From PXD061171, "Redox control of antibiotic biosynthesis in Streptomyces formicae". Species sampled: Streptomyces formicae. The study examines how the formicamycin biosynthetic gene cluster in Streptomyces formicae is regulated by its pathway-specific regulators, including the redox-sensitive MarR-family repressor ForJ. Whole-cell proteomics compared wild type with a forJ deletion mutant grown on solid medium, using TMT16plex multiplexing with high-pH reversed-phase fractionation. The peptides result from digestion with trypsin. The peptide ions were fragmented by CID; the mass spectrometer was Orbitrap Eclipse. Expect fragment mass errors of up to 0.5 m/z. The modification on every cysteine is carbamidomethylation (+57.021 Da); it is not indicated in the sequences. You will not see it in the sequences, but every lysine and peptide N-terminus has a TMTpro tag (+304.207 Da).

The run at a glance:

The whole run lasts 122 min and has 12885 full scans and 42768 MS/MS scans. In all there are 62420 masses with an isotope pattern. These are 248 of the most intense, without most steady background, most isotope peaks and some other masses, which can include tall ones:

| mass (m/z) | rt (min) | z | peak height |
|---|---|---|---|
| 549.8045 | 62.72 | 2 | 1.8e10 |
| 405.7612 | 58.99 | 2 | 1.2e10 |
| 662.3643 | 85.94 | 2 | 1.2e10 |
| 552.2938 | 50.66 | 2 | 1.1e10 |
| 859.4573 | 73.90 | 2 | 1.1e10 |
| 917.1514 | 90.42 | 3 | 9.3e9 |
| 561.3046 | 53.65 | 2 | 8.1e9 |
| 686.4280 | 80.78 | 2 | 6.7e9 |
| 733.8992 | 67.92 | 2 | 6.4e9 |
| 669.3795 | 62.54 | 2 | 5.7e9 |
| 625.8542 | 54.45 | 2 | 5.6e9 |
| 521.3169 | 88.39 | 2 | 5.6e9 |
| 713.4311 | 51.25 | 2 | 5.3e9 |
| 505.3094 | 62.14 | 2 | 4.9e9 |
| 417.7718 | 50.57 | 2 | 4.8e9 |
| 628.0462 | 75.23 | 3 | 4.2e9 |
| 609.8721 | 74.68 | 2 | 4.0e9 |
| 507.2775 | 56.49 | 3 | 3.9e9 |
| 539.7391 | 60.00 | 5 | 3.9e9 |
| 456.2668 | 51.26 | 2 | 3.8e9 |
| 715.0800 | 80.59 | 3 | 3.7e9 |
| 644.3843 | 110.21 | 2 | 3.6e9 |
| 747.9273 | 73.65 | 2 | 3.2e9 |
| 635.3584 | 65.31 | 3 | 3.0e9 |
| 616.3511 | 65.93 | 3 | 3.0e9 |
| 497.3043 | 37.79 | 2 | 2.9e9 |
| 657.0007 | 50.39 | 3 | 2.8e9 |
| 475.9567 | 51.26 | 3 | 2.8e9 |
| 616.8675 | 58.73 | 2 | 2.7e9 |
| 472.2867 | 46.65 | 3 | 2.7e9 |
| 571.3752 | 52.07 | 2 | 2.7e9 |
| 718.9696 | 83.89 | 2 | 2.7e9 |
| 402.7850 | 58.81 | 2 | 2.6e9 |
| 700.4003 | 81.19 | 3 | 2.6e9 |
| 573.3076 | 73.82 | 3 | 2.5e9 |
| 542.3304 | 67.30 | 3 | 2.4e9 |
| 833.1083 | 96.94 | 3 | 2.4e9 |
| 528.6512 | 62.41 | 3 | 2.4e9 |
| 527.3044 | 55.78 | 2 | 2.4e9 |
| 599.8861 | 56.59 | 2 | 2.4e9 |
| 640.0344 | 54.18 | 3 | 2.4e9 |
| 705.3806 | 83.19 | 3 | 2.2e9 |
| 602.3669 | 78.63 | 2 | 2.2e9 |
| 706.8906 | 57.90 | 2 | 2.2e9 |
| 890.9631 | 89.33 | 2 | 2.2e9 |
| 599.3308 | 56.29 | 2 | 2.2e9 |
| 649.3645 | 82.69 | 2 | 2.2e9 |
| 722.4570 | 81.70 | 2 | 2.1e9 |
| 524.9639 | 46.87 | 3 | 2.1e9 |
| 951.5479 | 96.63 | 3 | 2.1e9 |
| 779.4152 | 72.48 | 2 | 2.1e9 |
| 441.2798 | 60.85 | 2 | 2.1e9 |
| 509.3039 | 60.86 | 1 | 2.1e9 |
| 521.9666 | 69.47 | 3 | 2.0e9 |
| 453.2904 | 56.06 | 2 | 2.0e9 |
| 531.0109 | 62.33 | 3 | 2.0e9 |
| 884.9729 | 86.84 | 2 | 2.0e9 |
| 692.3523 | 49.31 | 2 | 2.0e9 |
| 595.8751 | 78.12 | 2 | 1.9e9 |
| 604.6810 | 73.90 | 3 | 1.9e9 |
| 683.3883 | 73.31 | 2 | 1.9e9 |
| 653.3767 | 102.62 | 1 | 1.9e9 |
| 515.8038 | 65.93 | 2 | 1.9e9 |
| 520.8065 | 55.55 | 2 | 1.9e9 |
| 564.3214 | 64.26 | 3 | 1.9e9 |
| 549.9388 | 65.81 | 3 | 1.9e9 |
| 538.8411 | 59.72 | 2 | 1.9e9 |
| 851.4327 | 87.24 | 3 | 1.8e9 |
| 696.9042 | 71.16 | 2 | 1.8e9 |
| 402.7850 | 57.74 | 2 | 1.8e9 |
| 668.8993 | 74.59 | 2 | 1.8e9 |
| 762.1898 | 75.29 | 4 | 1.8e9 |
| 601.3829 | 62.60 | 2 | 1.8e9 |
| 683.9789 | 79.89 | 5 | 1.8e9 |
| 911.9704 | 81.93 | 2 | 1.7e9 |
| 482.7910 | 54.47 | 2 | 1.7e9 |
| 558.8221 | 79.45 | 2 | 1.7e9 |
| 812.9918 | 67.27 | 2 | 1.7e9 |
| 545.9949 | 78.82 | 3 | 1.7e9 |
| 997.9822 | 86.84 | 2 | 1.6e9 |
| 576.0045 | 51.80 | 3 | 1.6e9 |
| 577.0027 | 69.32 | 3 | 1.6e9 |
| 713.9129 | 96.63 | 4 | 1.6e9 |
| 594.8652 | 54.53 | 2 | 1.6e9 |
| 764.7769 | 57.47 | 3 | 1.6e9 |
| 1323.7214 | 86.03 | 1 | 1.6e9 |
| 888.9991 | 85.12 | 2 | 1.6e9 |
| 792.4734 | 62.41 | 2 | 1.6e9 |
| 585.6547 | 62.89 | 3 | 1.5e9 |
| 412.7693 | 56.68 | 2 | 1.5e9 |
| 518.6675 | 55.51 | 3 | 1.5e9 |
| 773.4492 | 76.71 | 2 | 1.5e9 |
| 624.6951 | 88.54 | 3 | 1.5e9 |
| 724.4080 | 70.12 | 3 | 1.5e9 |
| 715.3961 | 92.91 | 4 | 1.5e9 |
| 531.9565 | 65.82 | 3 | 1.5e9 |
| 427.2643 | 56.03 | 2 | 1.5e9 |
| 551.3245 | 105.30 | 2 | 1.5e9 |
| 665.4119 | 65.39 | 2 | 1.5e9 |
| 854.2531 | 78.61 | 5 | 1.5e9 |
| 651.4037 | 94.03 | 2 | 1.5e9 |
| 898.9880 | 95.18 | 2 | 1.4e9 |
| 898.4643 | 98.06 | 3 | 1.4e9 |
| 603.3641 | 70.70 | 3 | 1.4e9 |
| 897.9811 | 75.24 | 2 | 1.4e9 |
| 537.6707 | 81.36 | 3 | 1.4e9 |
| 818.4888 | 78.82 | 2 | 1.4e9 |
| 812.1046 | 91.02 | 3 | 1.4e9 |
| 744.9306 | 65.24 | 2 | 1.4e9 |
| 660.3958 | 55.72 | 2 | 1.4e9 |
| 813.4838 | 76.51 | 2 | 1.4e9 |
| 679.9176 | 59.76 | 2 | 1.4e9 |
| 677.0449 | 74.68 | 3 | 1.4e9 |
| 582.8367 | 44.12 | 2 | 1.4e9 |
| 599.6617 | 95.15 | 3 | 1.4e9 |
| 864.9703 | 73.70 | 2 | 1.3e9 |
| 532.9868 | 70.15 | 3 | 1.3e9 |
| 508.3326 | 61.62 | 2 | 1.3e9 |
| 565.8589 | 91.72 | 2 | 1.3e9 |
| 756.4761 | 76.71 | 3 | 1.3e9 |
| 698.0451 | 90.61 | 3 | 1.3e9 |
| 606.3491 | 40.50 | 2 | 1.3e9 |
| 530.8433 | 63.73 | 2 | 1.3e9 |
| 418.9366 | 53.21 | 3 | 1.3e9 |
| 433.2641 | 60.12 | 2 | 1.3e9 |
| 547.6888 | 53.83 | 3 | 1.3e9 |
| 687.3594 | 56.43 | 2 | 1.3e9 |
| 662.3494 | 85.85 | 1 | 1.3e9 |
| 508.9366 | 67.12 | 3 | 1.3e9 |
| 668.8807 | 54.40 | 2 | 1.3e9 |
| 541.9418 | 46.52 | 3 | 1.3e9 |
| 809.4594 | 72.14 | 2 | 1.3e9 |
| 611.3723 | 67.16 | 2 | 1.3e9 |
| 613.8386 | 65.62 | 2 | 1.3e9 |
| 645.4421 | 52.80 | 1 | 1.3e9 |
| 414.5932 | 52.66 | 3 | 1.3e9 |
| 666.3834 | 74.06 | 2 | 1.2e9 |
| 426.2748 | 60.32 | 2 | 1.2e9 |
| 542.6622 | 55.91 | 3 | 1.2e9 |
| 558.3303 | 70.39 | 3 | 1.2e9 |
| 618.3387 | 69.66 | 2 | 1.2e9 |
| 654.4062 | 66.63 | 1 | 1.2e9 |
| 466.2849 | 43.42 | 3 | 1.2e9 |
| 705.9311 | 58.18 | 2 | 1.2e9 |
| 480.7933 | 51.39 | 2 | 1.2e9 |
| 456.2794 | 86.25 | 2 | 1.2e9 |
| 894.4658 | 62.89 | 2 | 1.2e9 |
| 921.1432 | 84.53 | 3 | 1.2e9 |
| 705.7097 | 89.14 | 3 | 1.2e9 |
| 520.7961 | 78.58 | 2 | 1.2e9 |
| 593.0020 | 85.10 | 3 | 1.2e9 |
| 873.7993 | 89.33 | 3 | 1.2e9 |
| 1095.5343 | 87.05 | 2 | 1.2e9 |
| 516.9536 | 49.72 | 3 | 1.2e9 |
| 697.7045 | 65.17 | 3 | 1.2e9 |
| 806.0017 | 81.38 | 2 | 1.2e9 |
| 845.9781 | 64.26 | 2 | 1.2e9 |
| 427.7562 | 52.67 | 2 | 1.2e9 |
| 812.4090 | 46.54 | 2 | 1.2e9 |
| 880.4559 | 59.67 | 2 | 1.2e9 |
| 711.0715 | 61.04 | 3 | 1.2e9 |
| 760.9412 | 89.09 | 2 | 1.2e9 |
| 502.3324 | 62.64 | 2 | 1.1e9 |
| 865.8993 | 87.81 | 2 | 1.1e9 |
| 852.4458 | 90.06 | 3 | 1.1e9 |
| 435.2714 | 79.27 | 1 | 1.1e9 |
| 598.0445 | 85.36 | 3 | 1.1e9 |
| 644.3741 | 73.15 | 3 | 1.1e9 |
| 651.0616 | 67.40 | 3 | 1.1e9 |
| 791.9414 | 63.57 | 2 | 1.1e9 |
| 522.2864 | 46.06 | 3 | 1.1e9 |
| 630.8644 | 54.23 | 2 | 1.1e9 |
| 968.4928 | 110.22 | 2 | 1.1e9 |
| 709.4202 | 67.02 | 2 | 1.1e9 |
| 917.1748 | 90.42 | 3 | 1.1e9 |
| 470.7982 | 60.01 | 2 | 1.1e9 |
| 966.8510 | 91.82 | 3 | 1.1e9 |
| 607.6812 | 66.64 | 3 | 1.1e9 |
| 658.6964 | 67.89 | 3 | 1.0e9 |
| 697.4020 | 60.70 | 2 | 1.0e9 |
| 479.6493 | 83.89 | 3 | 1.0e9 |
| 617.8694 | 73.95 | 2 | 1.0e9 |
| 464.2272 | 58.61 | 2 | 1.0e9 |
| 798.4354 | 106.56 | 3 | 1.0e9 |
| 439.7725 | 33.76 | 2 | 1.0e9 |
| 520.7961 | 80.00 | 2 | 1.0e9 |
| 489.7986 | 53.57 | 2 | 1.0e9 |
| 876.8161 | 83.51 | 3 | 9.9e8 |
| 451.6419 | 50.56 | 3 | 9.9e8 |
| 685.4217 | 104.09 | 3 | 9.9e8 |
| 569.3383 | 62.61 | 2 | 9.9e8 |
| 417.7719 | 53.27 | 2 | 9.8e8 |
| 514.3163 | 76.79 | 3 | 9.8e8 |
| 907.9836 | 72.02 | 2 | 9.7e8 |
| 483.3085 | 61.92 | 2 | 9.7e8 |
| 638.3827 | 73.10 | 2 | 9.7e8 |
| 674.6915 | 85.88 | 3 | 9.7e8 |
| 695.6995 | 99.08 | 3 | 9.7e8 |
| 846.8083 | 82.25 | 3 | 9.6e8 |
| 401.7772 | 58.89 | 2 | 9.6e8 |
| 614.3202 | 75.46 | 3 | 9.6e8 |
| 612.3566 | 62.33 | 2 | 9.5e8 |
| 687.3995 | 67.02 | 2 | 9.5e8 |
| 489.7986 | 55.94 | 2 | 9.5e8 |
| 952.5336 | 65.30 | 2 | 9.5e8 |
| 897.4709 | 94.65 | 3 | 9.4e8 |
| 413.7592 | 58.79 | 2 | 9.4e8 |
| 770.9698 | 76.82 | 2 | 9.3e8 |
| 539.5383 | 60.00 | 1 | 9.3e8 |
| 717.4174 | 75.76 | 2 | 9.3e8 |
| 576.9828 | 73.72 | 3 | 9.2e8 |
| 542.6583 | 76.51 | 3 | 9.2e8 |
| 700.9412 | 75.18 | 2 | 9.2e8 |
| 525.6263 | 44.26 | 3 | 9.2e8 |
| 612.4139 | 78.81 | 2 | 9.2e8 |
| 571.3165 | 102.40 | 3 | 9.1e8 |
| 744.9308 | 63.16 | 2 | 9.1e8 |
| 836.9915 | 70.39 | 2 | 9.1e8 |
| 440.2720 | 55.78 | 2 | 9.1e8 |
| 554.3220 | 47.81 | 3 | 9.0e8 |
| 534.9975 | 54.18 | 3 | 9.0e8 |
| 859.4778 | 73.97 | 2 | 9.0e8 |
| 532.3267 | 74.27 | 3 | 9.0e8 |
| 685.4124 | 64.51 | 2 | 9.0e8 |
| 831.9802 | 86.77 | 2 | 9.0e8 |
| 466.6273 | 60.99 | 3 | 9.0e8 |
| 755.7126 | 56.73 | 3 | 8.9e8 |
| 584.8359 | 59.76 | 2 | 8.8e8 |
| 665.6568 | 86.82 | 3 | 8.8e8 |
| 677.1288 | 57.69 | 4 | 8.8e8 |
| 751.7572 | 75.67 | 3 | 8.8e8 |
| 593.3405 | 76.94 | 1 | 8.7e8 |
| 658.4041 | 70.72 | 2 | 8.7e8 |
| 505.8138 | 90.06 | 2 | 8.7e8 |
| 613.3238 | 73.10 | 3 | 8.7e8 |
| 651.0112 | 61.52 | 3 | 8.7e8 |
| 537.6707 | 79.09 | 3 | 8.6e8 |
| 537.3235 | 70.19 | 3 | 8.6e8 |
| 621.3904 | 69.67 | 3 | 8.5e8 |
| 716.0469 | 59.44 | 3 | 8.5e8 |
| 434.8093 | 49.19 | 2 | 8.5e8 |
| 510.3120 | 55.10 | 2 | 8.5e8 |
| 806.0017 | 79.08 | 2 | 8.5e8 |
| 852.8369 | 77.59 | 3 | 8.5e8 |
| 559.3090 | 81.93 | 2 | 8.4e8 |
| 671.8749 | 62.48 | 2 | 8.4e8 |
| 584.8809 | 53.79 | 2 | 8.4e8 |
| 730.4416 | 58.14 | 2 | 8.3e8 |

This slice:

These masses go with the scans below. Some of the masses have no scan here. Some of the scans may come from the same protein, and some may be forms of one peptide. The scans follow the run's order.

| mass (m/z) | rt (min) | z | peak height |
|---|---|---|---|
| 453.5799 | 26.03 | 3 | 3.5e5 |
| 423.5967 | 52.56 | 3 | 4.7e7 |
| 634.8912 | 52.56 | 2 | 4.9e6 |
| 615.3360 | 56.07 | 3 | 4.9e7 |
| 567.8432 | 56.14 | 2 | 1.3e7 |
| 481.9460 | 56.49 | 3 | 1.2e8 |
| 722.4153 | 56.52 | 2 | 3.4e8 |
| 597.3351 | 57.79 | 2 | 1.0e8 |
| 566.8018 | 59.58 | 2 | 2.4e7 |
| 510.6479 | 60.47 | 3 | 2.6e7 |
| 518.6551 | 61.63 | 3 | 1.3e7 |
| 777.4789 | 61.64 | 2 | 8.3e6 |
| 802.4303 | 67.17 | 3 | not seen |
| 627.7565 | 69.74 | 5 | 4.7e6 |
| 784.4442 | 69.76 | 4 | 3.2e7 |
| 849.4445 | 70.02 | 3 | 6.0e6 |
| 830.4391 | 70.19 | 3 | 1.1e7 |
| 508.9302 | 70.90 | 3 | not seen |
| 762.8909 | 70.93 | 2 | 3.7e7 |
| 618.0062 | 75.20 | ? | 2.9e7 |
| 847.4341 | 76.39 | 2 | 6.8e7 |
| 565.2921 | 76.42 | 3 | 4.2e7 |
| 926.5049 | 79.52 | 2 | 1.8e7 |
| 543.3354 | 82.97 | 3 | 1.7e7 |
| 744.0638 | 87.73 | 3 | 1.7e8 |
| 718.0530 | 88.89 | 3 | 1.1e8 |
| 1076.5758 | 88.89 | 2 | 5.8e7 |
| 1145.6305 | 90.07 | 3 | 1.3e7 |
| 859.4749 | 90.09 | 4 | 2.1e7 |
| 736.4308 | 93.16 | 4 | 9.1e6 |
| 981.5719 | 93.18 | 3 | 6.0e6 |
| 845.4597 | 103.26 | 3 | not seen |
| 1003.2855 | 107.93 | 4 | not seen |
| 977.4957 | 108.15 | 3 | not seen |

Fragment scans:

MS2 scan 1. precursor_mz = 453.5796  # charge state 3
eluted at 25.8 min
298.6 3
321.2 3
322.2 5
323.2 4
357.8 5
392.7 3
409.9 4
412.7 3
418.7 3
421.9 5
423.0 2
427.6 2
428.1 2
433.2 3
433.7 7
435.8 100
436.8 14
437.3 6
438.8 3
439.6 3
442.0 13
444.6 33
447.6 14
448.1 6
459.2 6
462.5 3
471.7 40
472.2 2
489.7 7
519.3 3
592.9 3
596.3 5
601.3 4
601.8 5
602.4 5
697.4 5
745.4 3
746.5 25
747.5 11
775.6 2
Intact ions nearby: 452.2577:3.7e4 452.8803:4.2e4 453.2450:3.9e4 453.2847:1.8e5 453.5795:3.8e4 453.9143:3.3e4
Peak identities: [(322.2, "y2"), (459.2, "y3"), (596.3, "y4"), (697.4, "y5"), (433.2, "b1"), (519.3, "b6^2+"), (592.9, "b7^2+"), (745.4, "b4-H2O"), (746.5, "b4-NH3"), (442.0, "b5-H2O^2+"), (447.6, "p-H2O^3+"), (747.5, "b4-NH3 iso1")]
ID: QTQTHHFR, 0.99

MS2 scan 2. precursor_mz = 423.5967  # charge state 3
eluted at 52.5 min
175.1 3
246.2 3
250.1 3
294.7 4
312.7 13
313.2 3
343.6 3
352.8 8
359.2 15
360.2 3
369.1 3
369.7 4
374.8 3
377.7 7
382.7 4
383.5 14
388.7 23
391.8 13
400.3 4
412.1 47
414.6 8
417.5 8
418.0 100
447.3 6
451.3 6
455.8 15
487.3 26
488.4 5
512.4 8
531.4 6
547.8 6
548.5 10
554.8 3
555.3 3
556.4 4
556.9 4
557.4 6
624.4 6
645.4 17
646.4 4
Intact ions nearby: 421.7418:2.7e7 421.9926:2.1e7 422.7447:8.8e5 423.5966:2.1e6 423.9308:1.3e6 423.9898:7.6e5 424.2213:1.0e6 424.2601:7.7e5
Peak identities: [(175.1, "y1"), (246.2, "y2"), (359.2, "y3"), (487.3, "y4"), (624.4, "y5"), (312.7, "y5^2+"), (369.7, "y6^2+"), (531.4, "b2"), (645.4, "b3"), (391.8, "b4^2+"), (455.8, "b5^2+"), (512.4, "b6^2+"), (547.8, "b7^2+"), (360.2, "y3 iso1"), (488.4, "y4 iso1"), (646.4, "b3 iso1")]
ID: LLNHQIAR, 0.99

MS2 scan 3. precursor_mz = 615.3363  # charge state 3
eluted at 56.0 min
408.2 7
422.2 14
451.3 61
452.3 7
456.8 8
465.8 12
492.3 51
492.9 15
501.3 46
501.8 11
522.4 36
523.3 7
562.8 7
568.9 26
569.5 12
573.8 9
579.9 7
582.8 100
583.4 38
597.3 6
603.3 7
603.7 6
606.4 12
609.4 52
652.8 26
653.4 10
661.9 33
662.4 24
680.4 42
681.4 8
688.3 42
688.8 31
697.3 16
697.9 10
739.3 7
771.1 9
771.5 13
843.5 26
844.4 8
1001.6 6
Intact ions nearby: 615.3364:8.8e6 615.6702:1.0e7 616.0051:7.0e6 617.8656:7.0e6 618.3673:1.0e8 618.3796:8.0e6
Peak identities: [(451.3, "y1"), (522.4, "y2"), (609.4, "y3"), (680.4, "y4"), (843.5, "y5"), (465.8, "b6^2+"), (582.8, "b8^2+"), (661.9, "b10^2+"), (697.3, "b11^2+"), (456.8, "b6-H2O^2+"), (573.8, "b8-H2O^2+"), (652.8, "b10-H2O^2+"), (688.3, "b11-H2O^2+"), (422.2, "b5^2+ or y5^2+"), (492.3, "b7-H2O^2+ or y7-H2O^2+"), (501.3, "y7^2+ or b7^2+"), (452.3, "y1 iso1"), (523.3, "y2 iso1"), (681.4, "y4 iso1"), (844.4, "y5 iso1")]
ID: GHTGWSAYASAK, 0.99

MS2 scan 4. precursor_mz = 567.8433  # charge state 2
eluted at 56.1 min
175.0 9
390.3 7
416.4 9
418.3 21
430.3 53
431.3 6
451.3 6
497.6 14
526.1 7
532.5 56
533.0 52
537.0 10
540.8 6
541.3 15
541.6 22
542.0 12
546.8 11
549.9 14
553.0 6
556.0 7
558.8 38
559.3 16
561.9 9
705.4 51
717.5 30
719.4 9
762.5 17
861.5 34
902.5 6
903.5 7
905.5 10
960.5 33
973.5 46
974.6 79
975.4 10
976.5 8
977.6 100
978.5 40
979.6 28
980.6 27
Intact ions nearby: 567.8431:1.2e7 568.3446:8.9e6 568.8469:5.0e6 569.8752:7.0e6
Peak identities: [(175.0, "y1"), (430.3, "y4"), (559.3, "y5"), (717.5, "y7"), (418.3, "b1"), (705.4, "b4"), (762.5, "b5"), (861.5, "b6"), (960.5, "b7"), (541.3, "y5-H2O"), (390.3, "a1"), (558.8, "p-H2O^2+"), (431.3, "y4 iso1")]
ID: LSAEGVVR, 0.99

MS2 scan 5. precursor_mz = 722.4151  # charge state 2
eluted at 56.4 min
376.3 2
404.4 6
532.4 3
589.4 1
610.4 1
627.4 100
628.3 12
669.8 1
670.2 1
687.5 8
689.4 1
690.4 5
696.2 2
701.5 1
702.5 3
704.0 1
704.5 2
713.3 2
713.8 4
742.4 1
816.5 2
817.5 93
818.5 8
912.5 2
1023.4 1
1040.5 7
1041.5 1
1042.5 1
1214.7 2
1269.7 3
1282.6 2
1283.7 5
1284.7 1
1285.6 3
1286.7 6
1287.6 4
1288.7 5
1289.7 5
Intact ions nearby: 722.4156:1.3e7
Peak identities: [(627.4, "y5"), (912.5, "y8"), (1040.5, "y9"), (404.4, "b1"), (532.4, "b2"), (589.4, "b3"), (702.5, "b4"), (817.5, "b5"), (1269.7, "b9"), (376.3, "a1"), (628.3, "y5 iso1"), (818.5, "b5 iso1"), (1041.5, "y9 iso1")]
ID: VQGLDPQQVR, 0.99

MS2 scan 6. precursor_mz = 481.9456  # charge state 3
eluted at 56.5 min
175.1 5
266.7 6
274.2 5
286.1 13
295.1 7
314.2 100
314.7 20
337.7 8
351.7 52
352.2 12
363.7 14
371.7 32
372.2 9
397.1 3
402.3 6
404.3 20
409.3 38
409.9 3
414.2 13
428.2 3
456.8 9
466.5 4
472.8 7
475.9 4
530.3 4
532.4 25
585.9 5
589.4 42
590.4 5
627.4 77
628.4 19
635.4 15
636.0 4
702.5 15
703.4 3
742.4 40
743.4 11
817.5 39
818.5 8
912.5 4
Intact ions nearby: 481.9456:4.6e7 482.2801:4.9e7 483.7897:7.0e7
The same neutral mass as scan 5, at another charge and at about the same time. Recurring here: that scan's b1, b2, b3, b4, b5, y5 and y8.
Peak identities: [(175.1, "y1"), (274.2, "y2"), (402.3, "y3"), (530.3, "y4"), (627.4, "y5"), (314.2, "y5^2+"), (742.4, "y6"), (371.7, "y6^2+"), (428.2, "y7^2+"), (912.5, "y8"), (456.8, "y8^2+"), (404.3, "b1"), (532.4, "b2"), (589.4, "b3"), (702.5, "b4"), (351.7, "b4^2+"), (817.5, "b5"), (409.3, "b5^2+"), (585.9, "b8^2+"), (635.4, "b9^2+"), (475.9, "p-H2O^3+"), (590.4, "b3 iso1"), (628.4, "y5 iso1"), (703.4, "b4 iso1"), (743.4, "y6 iso1"), (818.5, "b5 iso1")]
ID: VQGLDPQQVR, 0.99

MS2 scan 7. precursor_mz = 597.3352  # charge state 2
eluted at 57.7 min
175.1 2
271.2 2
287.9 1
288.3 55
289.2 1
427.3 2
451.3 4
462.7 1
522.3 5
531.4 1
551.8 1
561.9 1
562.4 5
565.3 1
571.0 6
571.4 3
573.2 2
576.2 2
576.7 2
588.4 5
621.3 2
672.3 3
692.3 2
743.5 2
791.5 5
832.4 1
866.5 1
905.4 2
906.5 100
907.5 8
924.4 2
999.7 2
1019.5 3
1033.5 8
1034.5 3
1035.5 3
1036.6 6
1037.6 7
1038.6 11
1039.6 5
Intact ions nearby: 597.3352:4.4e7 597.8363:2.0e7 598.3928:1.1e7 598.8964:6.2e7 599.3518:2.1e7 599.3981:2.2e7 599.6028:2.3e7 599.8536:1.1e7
Peak identities: [(288.3, "y2"), (692.3, "b4"), (791.5, "b5"), (906.5, "b6"), (1019.5, "b7"), (271.2, "y2-NH3"), (743.5, "y6-H2O"), (565.3, "a3"), (588.4, "p-H2O^2+"), (907.5, "b6 iso1")]
ID: GACVVDLR, 0.95

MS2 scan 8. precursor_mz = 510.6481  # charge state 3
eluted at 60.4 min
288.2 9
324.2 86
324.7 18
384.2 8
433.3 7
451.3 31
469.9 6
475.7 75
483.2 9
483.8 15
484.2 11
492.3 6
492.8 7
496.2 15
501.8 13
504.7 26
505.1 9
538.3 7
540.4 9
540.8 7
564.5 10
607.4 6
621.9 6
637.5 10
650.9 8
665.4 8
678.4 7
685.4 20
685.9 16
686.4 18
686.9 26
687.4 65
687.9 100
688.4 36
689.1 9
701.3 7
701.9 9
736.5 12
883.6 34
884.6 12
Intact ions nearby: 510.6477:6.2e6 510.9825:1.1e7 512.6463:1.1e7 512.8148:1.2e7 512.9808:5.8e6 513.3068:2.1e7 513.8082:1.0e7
Peak identities: [(451.3, "y1"), (564.5, "y2"), (665.4, "y3"), (736.5, "y4"), (883.6, "y5"), (324.2, "b3^2+"), (483.8, "b6^2+"), (540.4, "b7^2+"), (884.6, "y5 iso1")]
ID: RADFATLK, 0.99

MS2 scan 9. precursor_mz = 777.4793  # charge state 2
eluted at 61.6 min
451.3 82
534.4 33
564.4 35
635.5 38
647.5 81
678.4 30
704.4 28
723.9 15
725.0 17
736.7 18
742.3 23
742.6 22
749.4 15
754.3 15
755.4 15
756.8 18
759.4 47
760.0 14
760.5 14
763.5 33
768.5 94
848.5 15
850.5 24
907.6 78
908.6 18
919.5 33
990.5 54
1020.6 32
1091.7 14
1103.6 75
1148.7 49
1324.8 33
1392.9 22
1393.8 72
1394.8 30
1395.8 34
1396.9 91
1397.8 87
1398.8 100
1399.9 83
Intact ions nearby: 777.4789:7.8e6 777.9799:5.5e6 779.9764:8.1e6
Peak identities: [(451.3, "y1"), (564.4, "y2"), (635.5, "y3"), (763.5, "y5"), (850.5, "y6"), (907.6, "y7"), (1020.6, "y8"), (1091.7, "y9"), (1148.7, "y10"), (534.4, "b3"), (647.5, "b4"), (704.4, "b5"), (848.5, "b7"), (919.5, "b8"), (990.5, "b9"), (1103.6, "b10"), (768.5, "p-H2O^2+"), (908.6, "y7 iso1")]
ID: TGALGSGAALK, 0.99

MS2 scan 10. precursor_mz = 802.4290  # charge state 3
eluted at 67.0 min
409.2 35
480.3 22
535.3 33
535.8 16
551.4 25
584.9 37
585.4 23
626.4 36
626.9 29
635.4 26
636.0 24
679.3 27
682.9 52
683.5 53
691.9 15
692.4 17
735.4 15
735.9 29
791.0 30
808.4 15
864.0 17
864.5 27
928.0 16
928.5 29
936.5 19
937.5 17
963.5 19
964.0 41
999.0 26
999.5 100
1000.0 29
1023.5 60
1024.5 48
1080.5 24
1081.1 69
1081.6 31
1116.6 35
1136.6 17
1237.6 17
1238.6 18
Peak identities: [(409.2, "y3"), (480.3, "y4"), (551.4, "y5"), (679.3, "y6"), (808.4, "y7"), (936.5, "y8"), (1023.5, "y9"), (1136.6, "y10"), (1237.6, "y11"), (535.3, "b8^2+"), (584.9, "b9^2+"), (635.4, "b10^2+"), (692.4, "b11^2+"), (735.9, "b12^2+"), (864.0, "b14^2+"), (928.0, "b15^2+"), (963.5, "b16^2+"), (999.5, "b17^2+"), (1080.5, "b18^2+"), (626.4, "b10-H2O^2+"), (682.9, "b11-H2O^2+"), (1024.5, "y9 iso1")]
ID: EHGVSVVGVTLSQEQAAYAR, 0.99

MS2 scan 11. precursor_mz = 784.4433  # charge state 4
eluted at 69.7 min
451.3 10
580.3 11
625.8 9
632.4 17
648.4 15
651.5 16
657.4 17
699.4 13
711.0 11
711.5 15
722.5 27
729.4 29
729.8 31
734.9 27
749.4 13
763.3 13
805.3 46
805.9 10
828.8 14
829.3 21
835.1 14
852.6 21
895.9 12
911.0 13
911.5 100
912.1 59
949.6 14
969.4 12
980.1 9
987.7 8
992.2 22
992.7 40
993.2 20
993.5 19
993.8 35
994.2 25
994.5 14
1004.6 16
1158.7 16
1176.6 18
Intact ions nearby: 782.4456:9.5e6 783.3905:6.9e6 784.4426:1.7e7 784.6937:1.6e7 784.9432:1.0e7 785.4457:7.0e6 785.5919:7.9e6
Peak identities: [(451.3, "y1"), (580.3, "y2"), (651.5, "y3"), (722.5, "y4"), (949.6, "y6"), (980.1, "y12^2+"), (632.4, "b3"), (1004.6, "b7"), (1176.6, "b9"), (657.4, "b10^2+"), (763.3, "b12^2+"), (729.8, "b15^3+"), (805.3, "b17^3+"), (1158.7, "b9-H2O"), (911.5, "y11^2+ or y20^3+")]
ID: VLDTGVDATHPDLKDQVAAEK, 0.99

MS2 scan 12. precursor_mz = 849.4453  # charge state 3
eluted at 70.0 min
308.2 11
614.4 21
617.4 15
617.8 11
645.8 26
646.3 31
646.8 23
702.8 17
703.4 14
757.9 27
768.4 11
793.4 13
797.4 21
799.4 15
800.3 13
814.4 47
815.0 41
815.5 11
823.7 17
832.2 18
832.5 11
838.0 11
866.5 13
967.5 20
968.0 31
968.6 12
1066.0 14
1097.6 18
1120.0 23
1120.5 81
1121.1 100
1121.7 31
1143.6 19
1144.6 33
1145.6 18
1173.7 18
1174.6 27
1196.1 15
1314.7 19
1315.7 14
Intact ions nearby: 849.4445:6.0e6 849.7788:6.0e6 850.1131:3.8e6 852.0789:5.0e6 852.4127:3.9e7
Peak identities: [(614.4, "y6"), (799.4, "y8"), (1143.6, "y12"), (866.5, "b5"), (617.4, "b8^2+"), (645.8, "b9^2+"), (702.8, "b10^2+"), (832.2, "y17-H2O^2+"), (967.5, "b6 or y10-H2O")]
ID: IDAYVTEHGIGTSVGQPVGERG, 0.75

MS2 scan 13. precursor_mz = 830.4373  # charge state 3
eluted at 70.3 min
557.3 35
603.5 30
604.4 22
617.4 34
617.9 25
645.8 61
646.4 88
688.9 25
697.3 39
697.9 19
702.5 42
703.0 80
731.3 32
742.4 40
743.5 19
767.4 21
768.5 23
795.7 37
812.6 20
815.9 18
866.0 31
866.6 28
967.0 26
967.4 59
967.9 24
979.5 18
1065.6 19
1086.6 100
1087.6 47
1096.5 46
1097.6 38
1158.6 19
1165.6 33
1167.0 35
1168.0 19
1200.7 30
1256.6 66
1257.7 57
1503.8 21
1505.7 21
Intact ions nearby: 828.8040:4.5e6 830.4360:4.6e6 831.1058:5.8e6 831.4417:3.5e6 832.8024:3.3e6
Peak identities: [(557.3, "y5"), (742.4, "y7"), (1086.6, "y11"), (1256.6, "y13"), (697.3, "y14^2+"), (812.6, "y16^2+"), (767.4, "b4"), (866.6, "b5"), (1096.5, "b7"), (617.4, "b8^2+"), (645.8, "b9^2+"), (702.5, "b10^2+"), (731.3, "b11^2+"), (967.0, "b16^2+"), (1065.6, "b18^2+"), (1505.7, "y15-NH3"), (815.9, "b13-H2O^2+"), (743.5, "y7 iso1"), (1087.6, "y11 iso1"), (1097.6, "b7 iso1"), (1257.7, "y13 iso1")]
ID: IDAYVTEHGIGTSVGQPVGER, 0.99

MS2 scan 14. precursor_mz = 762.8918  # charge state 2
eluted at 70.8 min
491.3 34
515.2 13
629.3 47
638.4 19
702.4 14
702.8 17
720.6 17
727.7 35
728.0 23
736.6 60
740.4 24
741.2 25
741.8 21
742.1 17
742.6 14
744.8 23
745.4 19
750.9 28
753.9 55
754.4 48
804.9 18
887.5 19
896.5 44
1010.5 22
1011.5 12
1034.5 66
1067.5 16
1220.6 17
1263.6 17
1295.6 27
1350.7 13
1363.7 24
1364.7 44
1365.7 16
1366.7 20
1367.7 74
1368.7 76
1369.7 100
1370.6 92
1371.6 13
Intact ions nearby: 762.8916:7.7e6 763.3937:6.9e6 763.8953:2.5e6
Peak identities: [(515.2, "y5"), (629.3, "y6"), (887.5, "y8"), (1034.5, "y9"), (491.3, "b1"), (638.4, "b2"), (896.5, "b4"), (1010.5, "b5"), (1067.5, "b6"), (1263.6, "b8"), (1350.7, "b9"), (740.4, "y7-H2O"), (753.9, "p-H2O^2+"), (1011.5, "b5 iso1")]
ID: WFEENGPVSR, 0.99

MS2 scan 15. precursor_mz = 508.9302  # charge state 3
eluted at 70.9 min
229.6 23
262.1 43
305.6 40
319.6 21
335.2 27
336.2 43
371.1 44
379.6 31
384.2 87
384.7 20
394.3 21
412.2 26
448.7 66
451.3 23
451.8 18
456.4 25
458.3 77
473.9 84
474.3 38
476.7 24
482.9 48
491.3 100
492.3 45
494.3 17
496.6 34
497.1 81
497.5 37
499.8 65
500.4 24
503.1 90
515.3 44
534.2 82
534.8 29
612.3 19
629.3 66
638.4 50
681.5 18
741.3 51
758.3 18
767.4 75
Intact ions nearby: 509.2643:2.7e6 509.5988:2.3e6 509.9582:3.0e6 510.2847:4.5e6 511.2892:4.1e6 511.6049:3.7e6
Same neutral mass as scan 14, at another charge and at about the same time. Recurring here: that scan's b1, b2, y5 and y6.
Peak identities: [(262.1, "y2"), (458.3, "y4"), (229.6, "y4^2+"), (515.3, "y5"), (629.3, "y6"), (758.3, "y7"), (379.6, "y7^2+"), (491.3, "b1"), (638.4, "b2"), (767.4, "b3"), (534.2, "b6^2+"), (612.3, "y6-NH3"), (503.1, "p-H2O^3+"), (492.3, "b1 iso1")]
ID: WFEENGPVSR, 0.99

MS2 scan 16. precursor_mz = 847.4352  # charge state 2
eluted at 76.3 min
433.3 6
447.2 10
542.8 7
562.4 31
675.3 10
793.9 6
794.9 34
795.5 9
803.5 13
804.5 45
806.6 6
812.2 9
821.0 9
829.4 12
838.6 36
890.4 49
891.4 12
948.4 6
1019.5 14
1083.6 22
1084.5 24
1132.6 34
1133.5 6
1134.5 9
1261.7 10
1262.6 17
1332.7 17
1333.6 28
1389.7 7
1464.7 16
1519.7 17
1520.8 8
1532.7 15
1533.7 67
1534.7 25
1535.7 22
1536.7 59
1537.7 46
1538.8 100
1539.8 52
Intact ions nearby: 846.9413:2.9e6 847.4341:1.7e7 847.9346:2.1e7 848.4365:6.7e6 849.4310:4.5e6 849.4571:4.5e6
Peak identities: [(803.5, "y6"), (890.4, "y7"), (1019.5, "y8"), (1132.6, "y9"), (1261.7, "y10"), (1332.7, "y11"), (433.3, "b2"), (562.4, "b3"), (675.3, "b4"), (804.5, "b5"), (948.4, "b7"), (1134.5, "b8"), (1262.6, "b9"), (1333.6, "b10"), (1519.7, "b11"), (838.6, "p-H2O^2+"), (1133.5, "y9 iso1"), (1520.8, "b11 iso1")]
ID: GAELESGWQAWR, 0.99

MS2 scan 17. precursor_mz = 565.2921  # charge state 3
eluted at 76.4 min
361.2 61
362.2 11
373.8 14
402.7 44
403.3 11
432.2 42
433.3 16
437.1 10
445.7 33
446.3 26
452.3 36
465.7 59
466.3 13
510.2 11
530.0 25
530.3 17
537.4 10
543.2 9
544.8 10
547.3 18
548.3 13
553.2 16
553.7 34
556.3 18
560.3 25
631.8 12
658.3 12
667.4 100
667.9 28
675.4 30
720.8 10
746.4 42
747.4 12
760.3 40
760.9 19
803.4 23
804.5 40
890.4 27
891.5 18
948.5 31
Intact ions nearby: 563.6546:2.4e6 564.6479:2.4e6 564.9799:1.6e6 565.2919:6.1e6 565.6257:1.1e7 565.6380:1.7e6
Same neutral mass as scan 16, in a different charge state and at about the same time. Recurring here: scan 16's b4, b5, b7, y6 and y7.
Peak identities: [(361.2, "y2"), (432.2, "y3"), (560.3, "y4"), (746.4, "y5"), (373.8, "y5^2+"), (803.4, "y6"), (890.4, "y7"), (445.7, "y7^2+"), (510.2, "y8^2+"), (675.4, "b4"), (804.5, "b5"), (948.5, "b7"), (760.3, "b11^2+"), (465.7, "b7-H2O^2+"), (747.4, "y5 iso1")]
ID: GAELESGWQAWR, 0.99

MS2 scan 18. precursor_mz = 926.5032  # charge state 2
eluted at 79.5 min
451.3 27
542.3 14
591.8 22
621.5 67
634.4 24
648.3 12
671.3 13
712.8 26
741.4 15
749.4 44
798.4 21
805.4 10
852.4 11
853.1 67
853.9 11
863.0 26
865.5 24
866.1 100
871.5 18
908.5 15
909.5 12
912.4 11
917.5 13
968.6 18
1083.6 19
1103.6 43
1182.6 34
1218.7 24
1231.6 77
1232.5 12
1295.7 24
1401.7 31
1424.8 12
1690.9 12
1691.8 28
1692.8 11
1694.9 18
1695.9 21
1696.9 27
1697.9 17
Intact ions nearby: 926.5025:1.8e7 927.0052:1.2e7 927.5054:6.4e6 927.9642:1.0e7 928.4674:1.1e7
Peak identities: [(451.3, "y1"), (621.5, "y3"), (1103.6, "y7"), (1218.7, "y8"), (634.4, "b3"), (749.4, "b4"), (912.4, "b5"), (1231.6, "b8"), (1401.7, "b10"), (865.5, "y5-H2O"), (917.5, "p-H2O^2+"), (1232.5, "b8 iso1")]
ID: TLDDYGFDGIK, 0.99

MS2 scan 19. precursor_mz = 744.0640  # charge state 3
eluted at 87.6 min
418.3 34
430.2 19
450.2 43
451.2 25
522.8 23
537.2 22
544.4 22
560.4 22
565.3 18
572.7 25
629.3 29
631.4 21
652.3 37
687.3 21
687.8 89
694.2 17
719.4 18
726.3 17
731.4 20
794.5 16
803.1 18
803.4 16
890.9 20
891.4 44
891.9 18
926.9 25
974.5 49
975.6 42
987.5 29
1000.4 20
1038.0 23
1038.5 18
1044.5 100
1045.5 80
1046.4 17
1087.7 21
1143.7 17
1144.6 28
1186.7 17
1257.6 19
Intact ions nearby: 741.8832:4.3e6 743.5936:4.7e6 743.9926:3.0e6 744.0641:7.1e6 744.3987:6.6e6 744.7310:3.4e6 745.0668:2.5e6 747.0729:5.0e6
Peak identities: [(450.2, "y4"), (565.3, "y5"), (694.2, "y6"), (987.5, "y9"), (1044.5, "y10"), (522.8, "y10^2+"), (1143.7, "y11"), (572.7, "y11^2+"), (629.3, "y12^2+"), (418.3, "b1"), (560.4, "b3"), (631.4, "b4"), (974.5, "b7"), (1087.7, "b8"), (544.4, "b8^2+"), (1186.7, "b9"), (719.4, "b12^2+"), (891.4, "b15^2+"), (926.9, "b16^2+"), (1000.4, "b17^2+"), (1045.5, "y10 iso1")]
ID: IAAADLDLVGGHVEDAFGR, 0.99

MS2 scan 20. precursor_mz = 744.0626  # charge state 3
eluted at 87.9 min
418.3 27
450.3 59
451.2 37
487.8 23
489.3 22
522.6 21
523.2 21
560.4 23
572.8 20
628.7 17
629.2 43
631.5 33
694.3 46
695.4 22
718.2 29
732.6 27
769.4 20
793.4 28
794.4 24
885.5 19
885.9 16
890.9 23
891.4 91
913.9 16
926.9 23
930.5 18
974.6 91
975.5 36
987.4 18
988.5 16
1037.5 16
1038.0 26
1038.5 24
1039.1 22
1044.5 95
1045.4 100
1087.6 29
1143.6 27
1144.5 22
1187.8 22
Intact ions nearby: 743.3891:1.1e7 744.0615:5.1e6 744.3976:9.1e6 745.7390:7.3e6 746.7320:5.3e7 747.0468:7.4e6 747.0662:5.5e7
Same precursor as scan 19 and at about the same time. The peaks in common include scan 19's b16^2+, y4, y6, y9, y10, y10^2+, y11 and y12^2+.
Peak identities: [(450.3, "y4"), (694.3, "y6"), (793.4, "y7"), (930.5, "y8"), (987.4, "y9"), (1044.5, "y10"), (523.2, "y10^2+"), (1143.6, "y11"), (629.2, "y12^2+"), (418.3, "b1"), (489.3, "b2"), (560.4, "b3"), (631.5, "b4"), (974.6, "b7"), (1087.6, "b8"), (769.4, "b13^2+"), (891.4, "b15^2+"), (926.9, "b16^2+"), (695.4, "y6 iso1"), (975.5, "b7 iso1"), (1144.5, "y11 iso1")]
ID: IAAADLDLVGGHVEDAFGR, 0.99

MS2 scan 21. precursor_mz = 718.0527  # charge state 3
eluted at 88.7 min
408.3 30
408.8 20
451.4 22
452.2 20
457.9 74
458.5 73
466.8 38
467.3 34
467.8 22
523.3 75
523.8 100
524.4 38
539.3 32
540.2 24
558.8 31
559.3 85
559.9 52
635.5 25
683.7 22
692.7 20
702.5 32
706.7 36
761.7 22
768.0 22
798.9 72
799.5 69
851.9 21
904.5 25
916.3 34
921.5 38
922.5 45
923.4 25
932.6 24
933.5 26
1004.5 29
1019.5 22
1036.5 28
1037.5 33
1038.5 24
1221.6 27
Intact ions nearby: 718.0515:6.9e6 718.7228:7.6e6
Peak identities: [(539.3, "y5"), (921.5, "y9"), (1036.5, "y10"), (932.6, "b6"), (1019.5, "y10-NH3"), (904.5, "y9-NH3 or a6")]
ID: AIEQSVIADPVSVSFGTQ, 0.90

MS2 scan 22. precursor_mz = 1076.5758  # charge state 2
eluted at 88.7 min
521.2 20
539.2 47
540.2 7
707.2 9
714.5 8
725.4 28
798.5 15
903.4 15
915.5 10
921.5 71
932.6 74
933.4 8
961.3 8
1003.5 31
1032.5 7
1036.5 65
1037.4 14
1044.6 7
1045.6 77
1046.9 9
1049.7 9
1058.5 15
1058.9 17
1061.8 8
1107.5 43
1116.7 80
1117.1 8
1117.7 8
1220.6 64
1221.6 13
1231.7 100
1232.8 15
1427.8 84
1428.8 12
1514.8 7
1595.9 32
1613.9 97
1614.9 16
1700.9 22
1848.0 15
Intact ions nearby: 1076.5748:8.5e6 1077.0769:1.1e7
The same neutral mass as scan 21, at another charge and at about the same time. The peaks in common include that scan's b6, y5, y9 and y10.
Peak identities: [(539.2, "y5"), (725.4, "y7"), (921.5, "y9"), (1036.5, "y10"), (1107.5, "y11"), (1220.6, "y12"), (932.6, "b6"), (1045.6, "b7"), (1116.7, "b8"), (1231.7, "b9"), (1427.8, "b11"), (714.5, "b11^2+"), (1514.8, "b12"), (1613.9, "b13"), (1700.9, "b14"), (1848.0, "b15"), (521.2, "y5-H2O"), (903.4, "y9-H2O"), (915.5, "b6-NH3"), (1595.9, "b13-H2O"), (540.2, "y5 iso1"), (933.4, "b6 iso1"), (1037.4, "y10 iso1"), (1221.6, "y12 iso1"), (1232.8, "b9 iso1"), (1428.8, "b11 iso1"), (1614.9, "b13 iso1")]
ID: AIEQSVIADPVSVSFGTQ, 0.99

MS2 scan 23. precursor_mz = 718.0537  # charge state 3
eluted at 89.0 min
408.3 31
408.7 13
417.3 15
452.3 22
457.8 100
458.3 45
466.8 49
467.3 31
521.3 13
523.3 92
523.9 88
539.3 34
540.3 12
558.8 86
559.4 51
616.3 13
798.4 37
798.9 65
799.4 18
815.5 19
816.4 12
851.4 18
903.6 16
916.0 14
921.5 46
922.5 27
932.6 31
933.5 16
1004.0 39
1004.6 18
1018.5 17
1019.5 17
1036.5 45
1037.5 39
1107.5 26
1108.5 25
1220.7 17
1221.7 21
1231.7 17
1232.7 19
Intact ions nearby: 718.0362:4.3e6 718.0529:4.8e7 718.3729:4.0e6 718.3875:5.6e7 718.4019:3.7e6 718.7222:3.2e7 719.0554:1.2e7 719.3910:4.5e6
The same neutral mass as scan 22, in a different charge state and at about the same time. The peaks in common include that scan's b6, b9, y5, y9, y10, y11 and y12.
Peak identities: [(452.3, "y4"), (539.3, "y5"), (921.5, "y9"), (1036.5, "y10"), (1107.5, "y11"), (1220.7, "y12"), (417.3, "b5^2+"), (932.6, "b6"), (1231.7, "b9"), (616.3, "b9^2+"), (851.4, "b14^2+"), (1004.0, "b17^2+"), (521.3, "y5-H2O"), (1018.5, "y10-H2O"), (815.5, "b5-H2O"), (798.4, "b13-H2O^2+"), (540.3, "y5 iso1"), (816.4, "b5-H2O iso1"), (922.5, "y9 iso1"), (933.5, "b6 iso1")]
ID: AIEQSVIADPVSVSFGTQ, 0.90

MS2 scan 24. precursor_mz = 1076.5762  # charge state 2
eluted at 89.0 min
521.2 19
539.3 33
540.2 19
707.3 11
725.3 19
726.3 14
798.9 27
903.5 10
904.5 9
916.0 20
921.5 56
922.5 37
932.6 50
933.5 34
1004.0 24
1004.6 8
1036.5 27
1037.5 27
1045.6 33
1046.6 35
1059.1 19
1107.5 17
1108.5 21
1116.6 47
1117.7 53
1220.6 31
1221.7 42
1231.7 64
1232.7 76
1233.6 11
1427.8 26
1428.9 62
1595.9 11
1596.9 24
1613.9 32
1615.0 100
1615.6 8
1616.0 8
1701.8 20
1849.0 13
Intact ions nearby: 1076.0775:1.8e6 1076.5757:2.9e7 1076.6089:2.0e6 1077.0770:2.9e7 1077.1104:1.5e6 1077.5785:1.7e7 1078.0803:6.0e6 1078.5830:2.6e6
The same precursor as scan 22 and at about the same time. The peaks in common include scan 22's b11, b13, y5, y7, y9, y10, y11 and y12.
Peak identities: [(539.3, "y5"), (725.3, "y7"), (921.5, "y9"), (1036.5, "y10"), (1107.5, "y11"), (1220.6, "y12"), (932.6, "b6"), (1045.6, "b7"), (1116.6, "b8"), (1231.7, "b9"), (1427.8, "b11"), (1613.9, "b13"), (521.2, "y5-H2O"), (707.3, "y7-H2O"), (903.5, "y9-H2O"), (1595.9, "b13-H2O"), (1596.9, "b13-NH3"), (922.5, "y9 iso1"), (933.5, "b6 iso1")]
ID: AIEQSVIADPVSVSFGTQ, 0.90

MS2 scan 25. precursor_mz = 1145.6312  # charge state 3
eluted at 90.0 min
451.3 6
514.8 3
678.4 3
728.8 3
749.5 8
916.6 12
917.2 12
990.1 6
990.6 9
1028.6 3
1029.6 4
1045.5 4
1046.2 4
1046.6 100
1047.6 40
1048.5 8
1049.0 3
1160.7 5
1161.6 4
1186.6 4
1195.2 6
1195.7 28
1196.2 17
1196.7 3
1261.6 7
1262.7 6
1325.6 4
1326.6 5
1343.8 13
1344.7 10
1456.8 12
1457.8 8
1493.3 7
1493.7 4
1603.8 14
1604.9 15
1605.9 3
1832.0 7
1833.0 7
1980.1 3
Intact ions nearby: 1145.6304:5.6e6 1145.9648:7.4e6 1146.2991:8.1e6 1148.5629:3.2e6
Peak identities: [(451.3, "y1"), (678.4, "y3"), (749.5, "y4"), (1160.7, "y8"), (1261.6, "y9"), (1832.0, "y15"), (916.6, "y15^2+"), (990.1, "y16^2+"), (1343.8, "b11"), (1456.8, "b12"), (1603.8, "b13"), (1493.3, "b27^2+"), (1161.6, "y8 iso1"), (1262.7, "y9 iso1"), (1344.7, "b11 iso1"), (1604.9, "b13 iso1"), (1833.0, "y15 iso1")]
ID: ANGGNQTVPTVLFPDGSTLTNPSLAQVK, 0.90

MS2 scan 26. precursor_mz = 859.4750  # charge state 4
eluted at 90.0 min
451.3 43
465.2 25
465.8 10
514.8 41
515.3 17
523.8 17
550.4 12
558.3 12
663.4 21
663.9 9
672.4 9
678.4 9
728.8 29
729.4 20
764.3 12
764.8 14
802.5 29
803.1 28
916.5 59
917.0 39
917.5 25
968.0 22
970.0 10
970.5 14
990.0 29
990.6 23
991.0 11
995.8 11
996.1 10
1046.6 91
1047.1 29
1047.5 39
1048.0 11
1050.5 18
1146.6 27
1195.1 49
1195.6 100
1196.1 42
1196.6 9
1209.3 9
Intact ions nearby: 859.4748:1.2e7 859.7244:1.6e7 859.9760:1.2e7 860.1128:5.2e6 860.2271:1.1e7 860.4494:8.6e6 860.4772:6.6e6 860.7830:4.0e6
The same neutral mass as scan 25, in a different charge state and at about the same time. Shared peaks include that scan's y1, y3, y15^2+ and y16^2+.
Peak identities: [(451.3, "y1"), (550.4, "y2"), (678.4, "y3"), (916.5, "y15^2+"), (990.0, "y16^2+"), (1047.1, "y17^2+"), (1146.6, "y19^2+"), (523.8, "y7^2+ or b8^2+"), (1195.1, "y20^2+ or b21^2+")]
ID: ANGGNQTVPTVLFPDGSTLTNPSLAQVK, 0.90

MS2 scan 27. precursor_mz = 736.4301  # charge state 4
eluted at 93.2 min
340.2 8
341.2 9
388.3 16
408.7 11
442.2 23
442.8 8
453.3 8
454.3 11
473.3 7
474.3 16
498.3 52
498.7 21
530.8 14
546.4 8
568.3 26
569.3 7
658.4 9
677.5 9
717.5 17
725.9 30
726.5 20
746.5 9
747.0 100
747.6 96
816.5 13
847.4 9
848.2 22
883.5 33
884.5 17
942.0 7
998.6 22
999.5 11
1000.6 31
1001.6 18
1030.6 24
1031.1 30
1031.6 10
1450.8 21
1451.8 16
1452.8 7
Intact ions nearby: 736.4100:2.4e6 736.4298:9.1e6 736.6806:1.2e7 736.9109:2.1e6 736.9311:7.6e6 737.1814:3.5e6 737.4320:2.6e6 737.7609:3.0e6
Peak identities: [(473.3, "y4"), (658.4, "y6"), (883.5, "y8"), (442.2, "y8^2+"), (998.6, "y9"), (677.5, "y12^2+"), (1450.8, "y13"), (725.9, "y13^2+"), (942.0, "y14^2+"), (847.4, "y20^3+"), (717.5, "b4"), (816.5, "b5"), (408.7, "b5^2+"), (474.3, "b6^2+"), (530.8, "b7^2+"), (747.0, "b8^2+"), (1031.1, "b13^2+"), (884.5, "y8 iso1"), (999.5, "y9 iso1"), (1451.8, "y13 iso1")]
ID: VVVDVMLKPEILDPQGQAVQR, 0.99

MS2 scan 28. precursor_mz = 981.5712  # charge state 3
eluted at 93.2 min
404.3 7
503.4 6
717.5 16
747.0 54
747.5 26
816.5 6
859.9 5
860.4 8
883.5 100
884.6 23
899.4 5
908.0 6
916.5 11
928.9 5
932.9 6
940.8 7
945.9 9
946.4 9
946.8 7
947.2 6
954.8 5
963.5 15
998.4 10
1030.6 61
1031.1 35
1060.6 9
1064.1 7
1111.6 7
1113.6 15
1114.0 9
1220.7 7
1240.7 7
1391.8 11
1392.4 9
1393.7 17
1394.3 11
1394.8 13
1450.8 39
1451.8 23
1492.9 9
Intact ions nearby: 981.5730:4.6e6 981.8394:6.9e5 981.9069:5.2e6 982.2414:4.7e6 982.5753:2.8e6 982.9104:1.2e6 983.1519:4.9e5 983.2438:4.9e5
Same neutral mass as scan 27, at another charge and at about the same time. The peaks in common include scan 27's b4, b5, b8^2+, b13^2+, y8, y9 and y13.
Peak identities: [(883.5, "y8"), (998.4, "y9"), (1111.6, "y10"), (1450.8, "y13"), (1064.1, "y16^2+"), (1113.6, "y17^2+"), (1220.7, "y19^2+"), (404.3, "b1"), (503.4, "b2"), (717.5, "b4"), (816.5, "b5"), (1060.6, "b7"), (1492.9, "b8"), (747.0, "b8^2+"), (860.4, "b10^2+"), (916.5, "b11^2+"), (1030.6, "b13^2+"), (884.6, "y8 iso1"), (1451.8, "y13 iso1")]
ID: VVVDVMLKPEILDPQGQAVQR, 0.99

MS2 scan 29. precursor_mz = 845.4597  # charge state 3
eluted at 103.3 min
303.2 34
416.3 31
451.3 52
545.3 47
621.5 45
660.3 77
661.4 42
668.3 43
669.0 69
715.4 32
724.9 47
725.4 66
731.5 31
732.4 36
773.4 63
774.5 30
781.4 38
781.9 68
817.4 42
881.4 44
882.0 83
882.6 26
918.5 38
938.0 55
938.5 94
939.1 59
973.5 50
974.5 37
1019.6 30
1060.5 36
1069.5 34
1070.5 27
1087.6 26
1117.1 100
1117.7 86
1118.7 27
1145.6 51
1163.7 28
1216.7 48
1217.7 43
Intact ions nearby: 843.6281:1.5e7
Peak identities: [(303.2, "y3"), (416.3, "y4"), (545.3, "y5"), (660.3, "y6"), (773.4, "y7"), (973.5, "y9"), (732.4, "b5"), (918.5, "b7"), (1019.6, "b8"), (668.3, "b12^2+"), (724.9, "b13^2+"), (781.9, "b14^2+"), (881.4, "b16^2+"), (938.5, "b17^2+"), (1060.5, "b19^2+"), (1117.1, "b20^2+"), (1145.6, "b21^2+"), (774.5, "y7 iso1"), (974.5, "y9 iso1")]
ID: EGAVASVTTSGALLEAIDELGAR, 0.90

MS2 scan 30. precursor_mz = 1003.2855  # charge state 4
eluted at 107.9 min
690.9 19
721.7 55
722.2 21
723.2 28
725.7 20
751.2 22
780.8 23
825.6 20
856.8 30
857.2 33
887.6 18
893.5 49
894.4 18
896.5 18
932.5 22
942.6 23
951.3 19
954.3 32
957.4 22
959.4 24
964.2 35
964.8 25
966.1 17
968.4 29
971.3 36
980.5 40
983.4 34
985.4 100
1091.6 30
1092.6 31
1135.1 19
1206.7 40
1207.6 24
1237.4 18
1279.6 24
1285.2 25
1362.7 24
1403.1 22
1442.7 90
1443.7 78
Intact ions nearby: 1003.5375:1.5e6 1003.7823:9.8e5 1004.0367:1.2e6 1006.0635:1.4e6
Peak identities: [(957.4, "y9"), (1442.7, "y14"), (1403.1, "y28^2+"), (893.5, "b6"), (1091.6, "b8"), (1206.7, "b9"), (966.1, "b16^2+"), (1135.1, "b20^2+"), (894.4, "b6 iso1"), (1207.6, "b9 iso1"), (1443.7, "y14 iso1")]
ID: FGLTGLVVDPDAQGQQAPVAAEVPAGPYDALLEAAVR, 0.60

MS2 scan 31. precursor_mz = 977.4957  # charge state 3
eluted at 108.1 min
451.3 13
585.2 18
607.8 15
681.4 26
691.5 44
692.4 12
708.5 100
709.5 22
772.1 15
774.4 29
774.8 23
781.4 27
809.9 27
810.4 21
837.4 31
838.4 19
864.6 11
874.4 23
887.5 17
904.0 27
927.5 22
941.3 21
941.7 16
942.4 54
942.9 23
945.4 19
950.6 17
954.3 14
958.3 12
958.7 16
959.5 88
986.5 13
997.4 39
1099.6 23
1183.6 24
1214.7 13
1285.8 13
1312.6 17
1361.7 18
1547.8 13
Peak identities: [(451.3, "y1"), (708.5, "y3"), (837.4, "y4"), (997.4, "y5"), (1183.6, "y6"), (1312.6, "y7"), (691.5, "b4"), (887.5, "b6"), (986.5, "b7"), (1099.6, "b8"), (1214.7, "b9"), (607.8, "b9^2+"), (1361.7, "b10"), (681.4, "b10^2+"), (1547.8, "b11"), (774.4, "b11^2+"), (809.9, "b12^2+"), (874.4, "b13^2+"), (692.4, "b4 iso1"), (709.5, "y3 iso1"), (838.4, "y4 iso1")]
ID: SAEVPVVIDFWAEWCEPCK, 0.99

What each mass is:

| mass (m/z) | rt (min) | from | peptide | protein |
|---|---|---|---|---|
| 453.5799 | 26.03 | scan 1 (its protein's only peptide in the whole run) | QTQTHHFR | Transcriptional regulator, ArsR family (A0A291QID7) (rests on one peptide) |
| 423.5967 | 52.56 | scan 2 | LLNHQIAR | Cyclopropane-fatty-acyl-phospholipid synthase (A0A291QA03) |
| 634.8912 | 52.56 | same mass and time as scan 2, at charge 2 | LLNHQIAR | Cyclopropane-fatty-acyl-phospholipid synthase (A0A291QA03) |
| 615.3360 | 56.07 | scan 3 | GHTGWSAYASAK | Peptidase S8/S53 domain-containing protein (A0A291Q8I4) |
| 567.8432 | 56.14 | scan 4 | LSAEGVVR | UDP-glucose 4-epimerase (A0A291Q1C5) |
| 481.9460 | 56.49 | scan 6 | VQGLDPQQVR | Thioredoxin domain-containing protein EC-YbbN (A0A291QGI2) |
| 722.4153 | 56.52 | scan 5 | VQGLDPQQVR | Thioredoxin domain-containing protein EC-YbbN (A0A291QGI2) |
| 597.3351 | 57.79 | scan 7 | GACVVDLR | AAA+ ATPase domain-containing protein (A0A291QFB1) |
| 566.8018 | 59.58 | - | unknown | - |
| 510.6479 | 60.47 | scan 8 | RADFATLK | Peptidase S8/S53 domain-containing protein (A0A291Q8I4) |
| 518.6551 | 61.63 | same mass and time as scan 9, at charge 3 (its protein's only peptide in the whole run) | TGALGSGAALK | 2-hydroxy-3-oxopropionate reductase (A0A291Q7M2) (rests on one peptide) |
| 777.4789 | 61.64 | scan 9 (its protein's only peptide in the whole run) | TGALGSGAALK | 2-hydroxy-3-oxopropionate reductase (A0A291Q7M2) (rests on one peptide) |
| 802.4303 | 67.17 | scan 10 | EHGVSVVGVTLSQEQAAYAR | Cyclopropane-fatty-acyl-phospholipid synthase (A0A291QA03) |
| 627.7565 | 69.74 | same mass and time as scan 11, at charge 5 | VLDTGVDATHPDLKDQVAAEK | Peptidase S8/S53 domain-containing protein (A0A291Q8I4) |
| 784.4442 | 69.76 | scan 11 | VLDTGVDATHPDLKDQVAAEK | Peptidase S8/S53 domain-containing protein (A0A291Q8I4) |
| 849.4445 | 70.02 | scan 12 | IDAYVTEHGIGTSVGQPVGERG (uncertain) | UDP-glucose 4-epimerase (A0A291Q1C5), if the peptide is right |
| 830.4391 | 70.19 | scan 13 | IDAYVTEHGIGTSVGQPVGER | UDP-glucose 4-epimerase (A0A291Q1C5) |
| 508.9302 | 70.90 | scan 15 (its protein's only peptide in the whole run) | WFEENGPVSR | Uncharacterized protein (A0A291QAB7) (rests on one peptide) |
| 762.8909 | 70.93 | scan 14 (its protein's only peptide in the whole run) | WFEENGPVSR | Uncharacterized protein (A0A291QAB7) (rests on one peptide) |
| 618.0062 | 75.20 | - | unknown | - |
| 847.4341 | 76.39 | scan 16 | GAELESGWQAWR | AAA+ ATPase domain-containing protein (A0A291QFB1) |
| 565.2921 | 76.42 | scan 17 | GAELESGWQAWR | AAA+ ATPase domain-containing protein (A0A291QFB1) |
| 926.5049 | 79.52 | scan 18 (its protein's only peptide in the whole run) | TLDDYGFDGIK | Amidohydrolase-related domain-containing protein (A0A291Q146) (rests on one peptide) |
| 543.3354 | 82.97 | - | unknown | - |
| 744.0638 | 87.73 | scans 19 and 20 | IAAADLDLVGGHVEDAFGR | Thioredoxin domain-containing protein EC-YbbN (A0A291QGI2) |
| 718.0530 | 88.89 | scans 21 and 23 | AIEQSVIADPVSVSFGTQ | Peptidase S8/S53 domain-containing protein (A0A291Q8I4) |
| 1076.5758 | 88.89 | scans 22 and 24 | AIEQSVIADPVSVSFGTQ | Peptidase S8/S53 domain-containing protein (A0A291Q8I4) |
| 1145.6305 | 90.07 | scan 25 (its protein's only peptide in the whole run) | ANGGNQTVPTVLFPDGSTLTNPSLAQVK | Putative GLUTAREDOXIN PROTEIN (A0A291QFV6) (rests on one peptide) |
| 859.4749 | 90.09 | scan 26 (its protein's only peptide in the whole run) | ANGGNQTVPTVLFPDGSTLTNPSLAQVK | Putative GLUTAREDOXIN PROTEIN (A0A291QFV6) (rests on one peptide) |
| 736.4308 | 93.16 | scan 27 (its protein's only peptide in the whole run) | VVVDVMLKPEILDPQGQAVQR | purS (rests on one peptide) |
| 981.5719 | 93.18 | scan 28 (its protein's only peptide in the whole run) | VVVDVMLKPEILDPQGQAVQR | purS (rests on one peptide) |
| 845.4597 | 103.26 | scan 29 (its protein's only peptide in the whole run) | EGAVASVTTSGALLEAIDELGAR | Decarboxylase (A0A291Q8Z1) (rests on one peptide) |
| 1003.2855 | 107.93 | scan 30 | FGLTGLVVDPDAQGQQAPVAAEVPAGPYDALLEAAVR (uncertain) | Thioredoxin domain-containing protein EC-YbbN (A0A291QGI2), if the peptide is right |
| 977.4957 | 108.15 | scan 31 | SAEVPVVIDFWAEWCEPCK | Thioredoxin domain-containing protein EC-YbbN (A0A291QGI2) |

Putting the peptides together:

- Scans 2 and 10: 2 peptides of Cyclopropane-fatty-acyl-phospholipid synthase (KY5_3287c, A0A291QA03). These scans cover residues 220-239 and 300-307 of its 431 residues.
- Scans 3, 8, 11, 21, 22, 23 and 24: 4 peptides of Peptidase S8/S53 domain-containing protein (KY5_3092, A0A291Q8I4). These scans cover residues 240-260, 505-522, 806-813 and 938-949 of its 1117 residues.
- Scans 4 and 13: 2 peptides of UDP-glucose 4-epimerase (KY5_0512, A0A291Q1C5). These scans cover residues 147-154 and 305-325 of its 326 residues. Scan 12 may belong here too.
- Scans 5, 6, 19, 20 and 31: 3 peptides of Thioredoxin domain-containing protein EC-YbbN (KY5_5545, A0A291QGI2). These scans cover residues 67-85, 239-248 and 262-280 of its 326 residues. Scan 30 may belong here too.
- Scans 7, 16 and 17: 2 peptides of AAA+ ATPase domain-containing protein (KY5_5107c, A0A291QFB1). These scans cover residues 303-310 and 1068-1079 of its 1100 residues.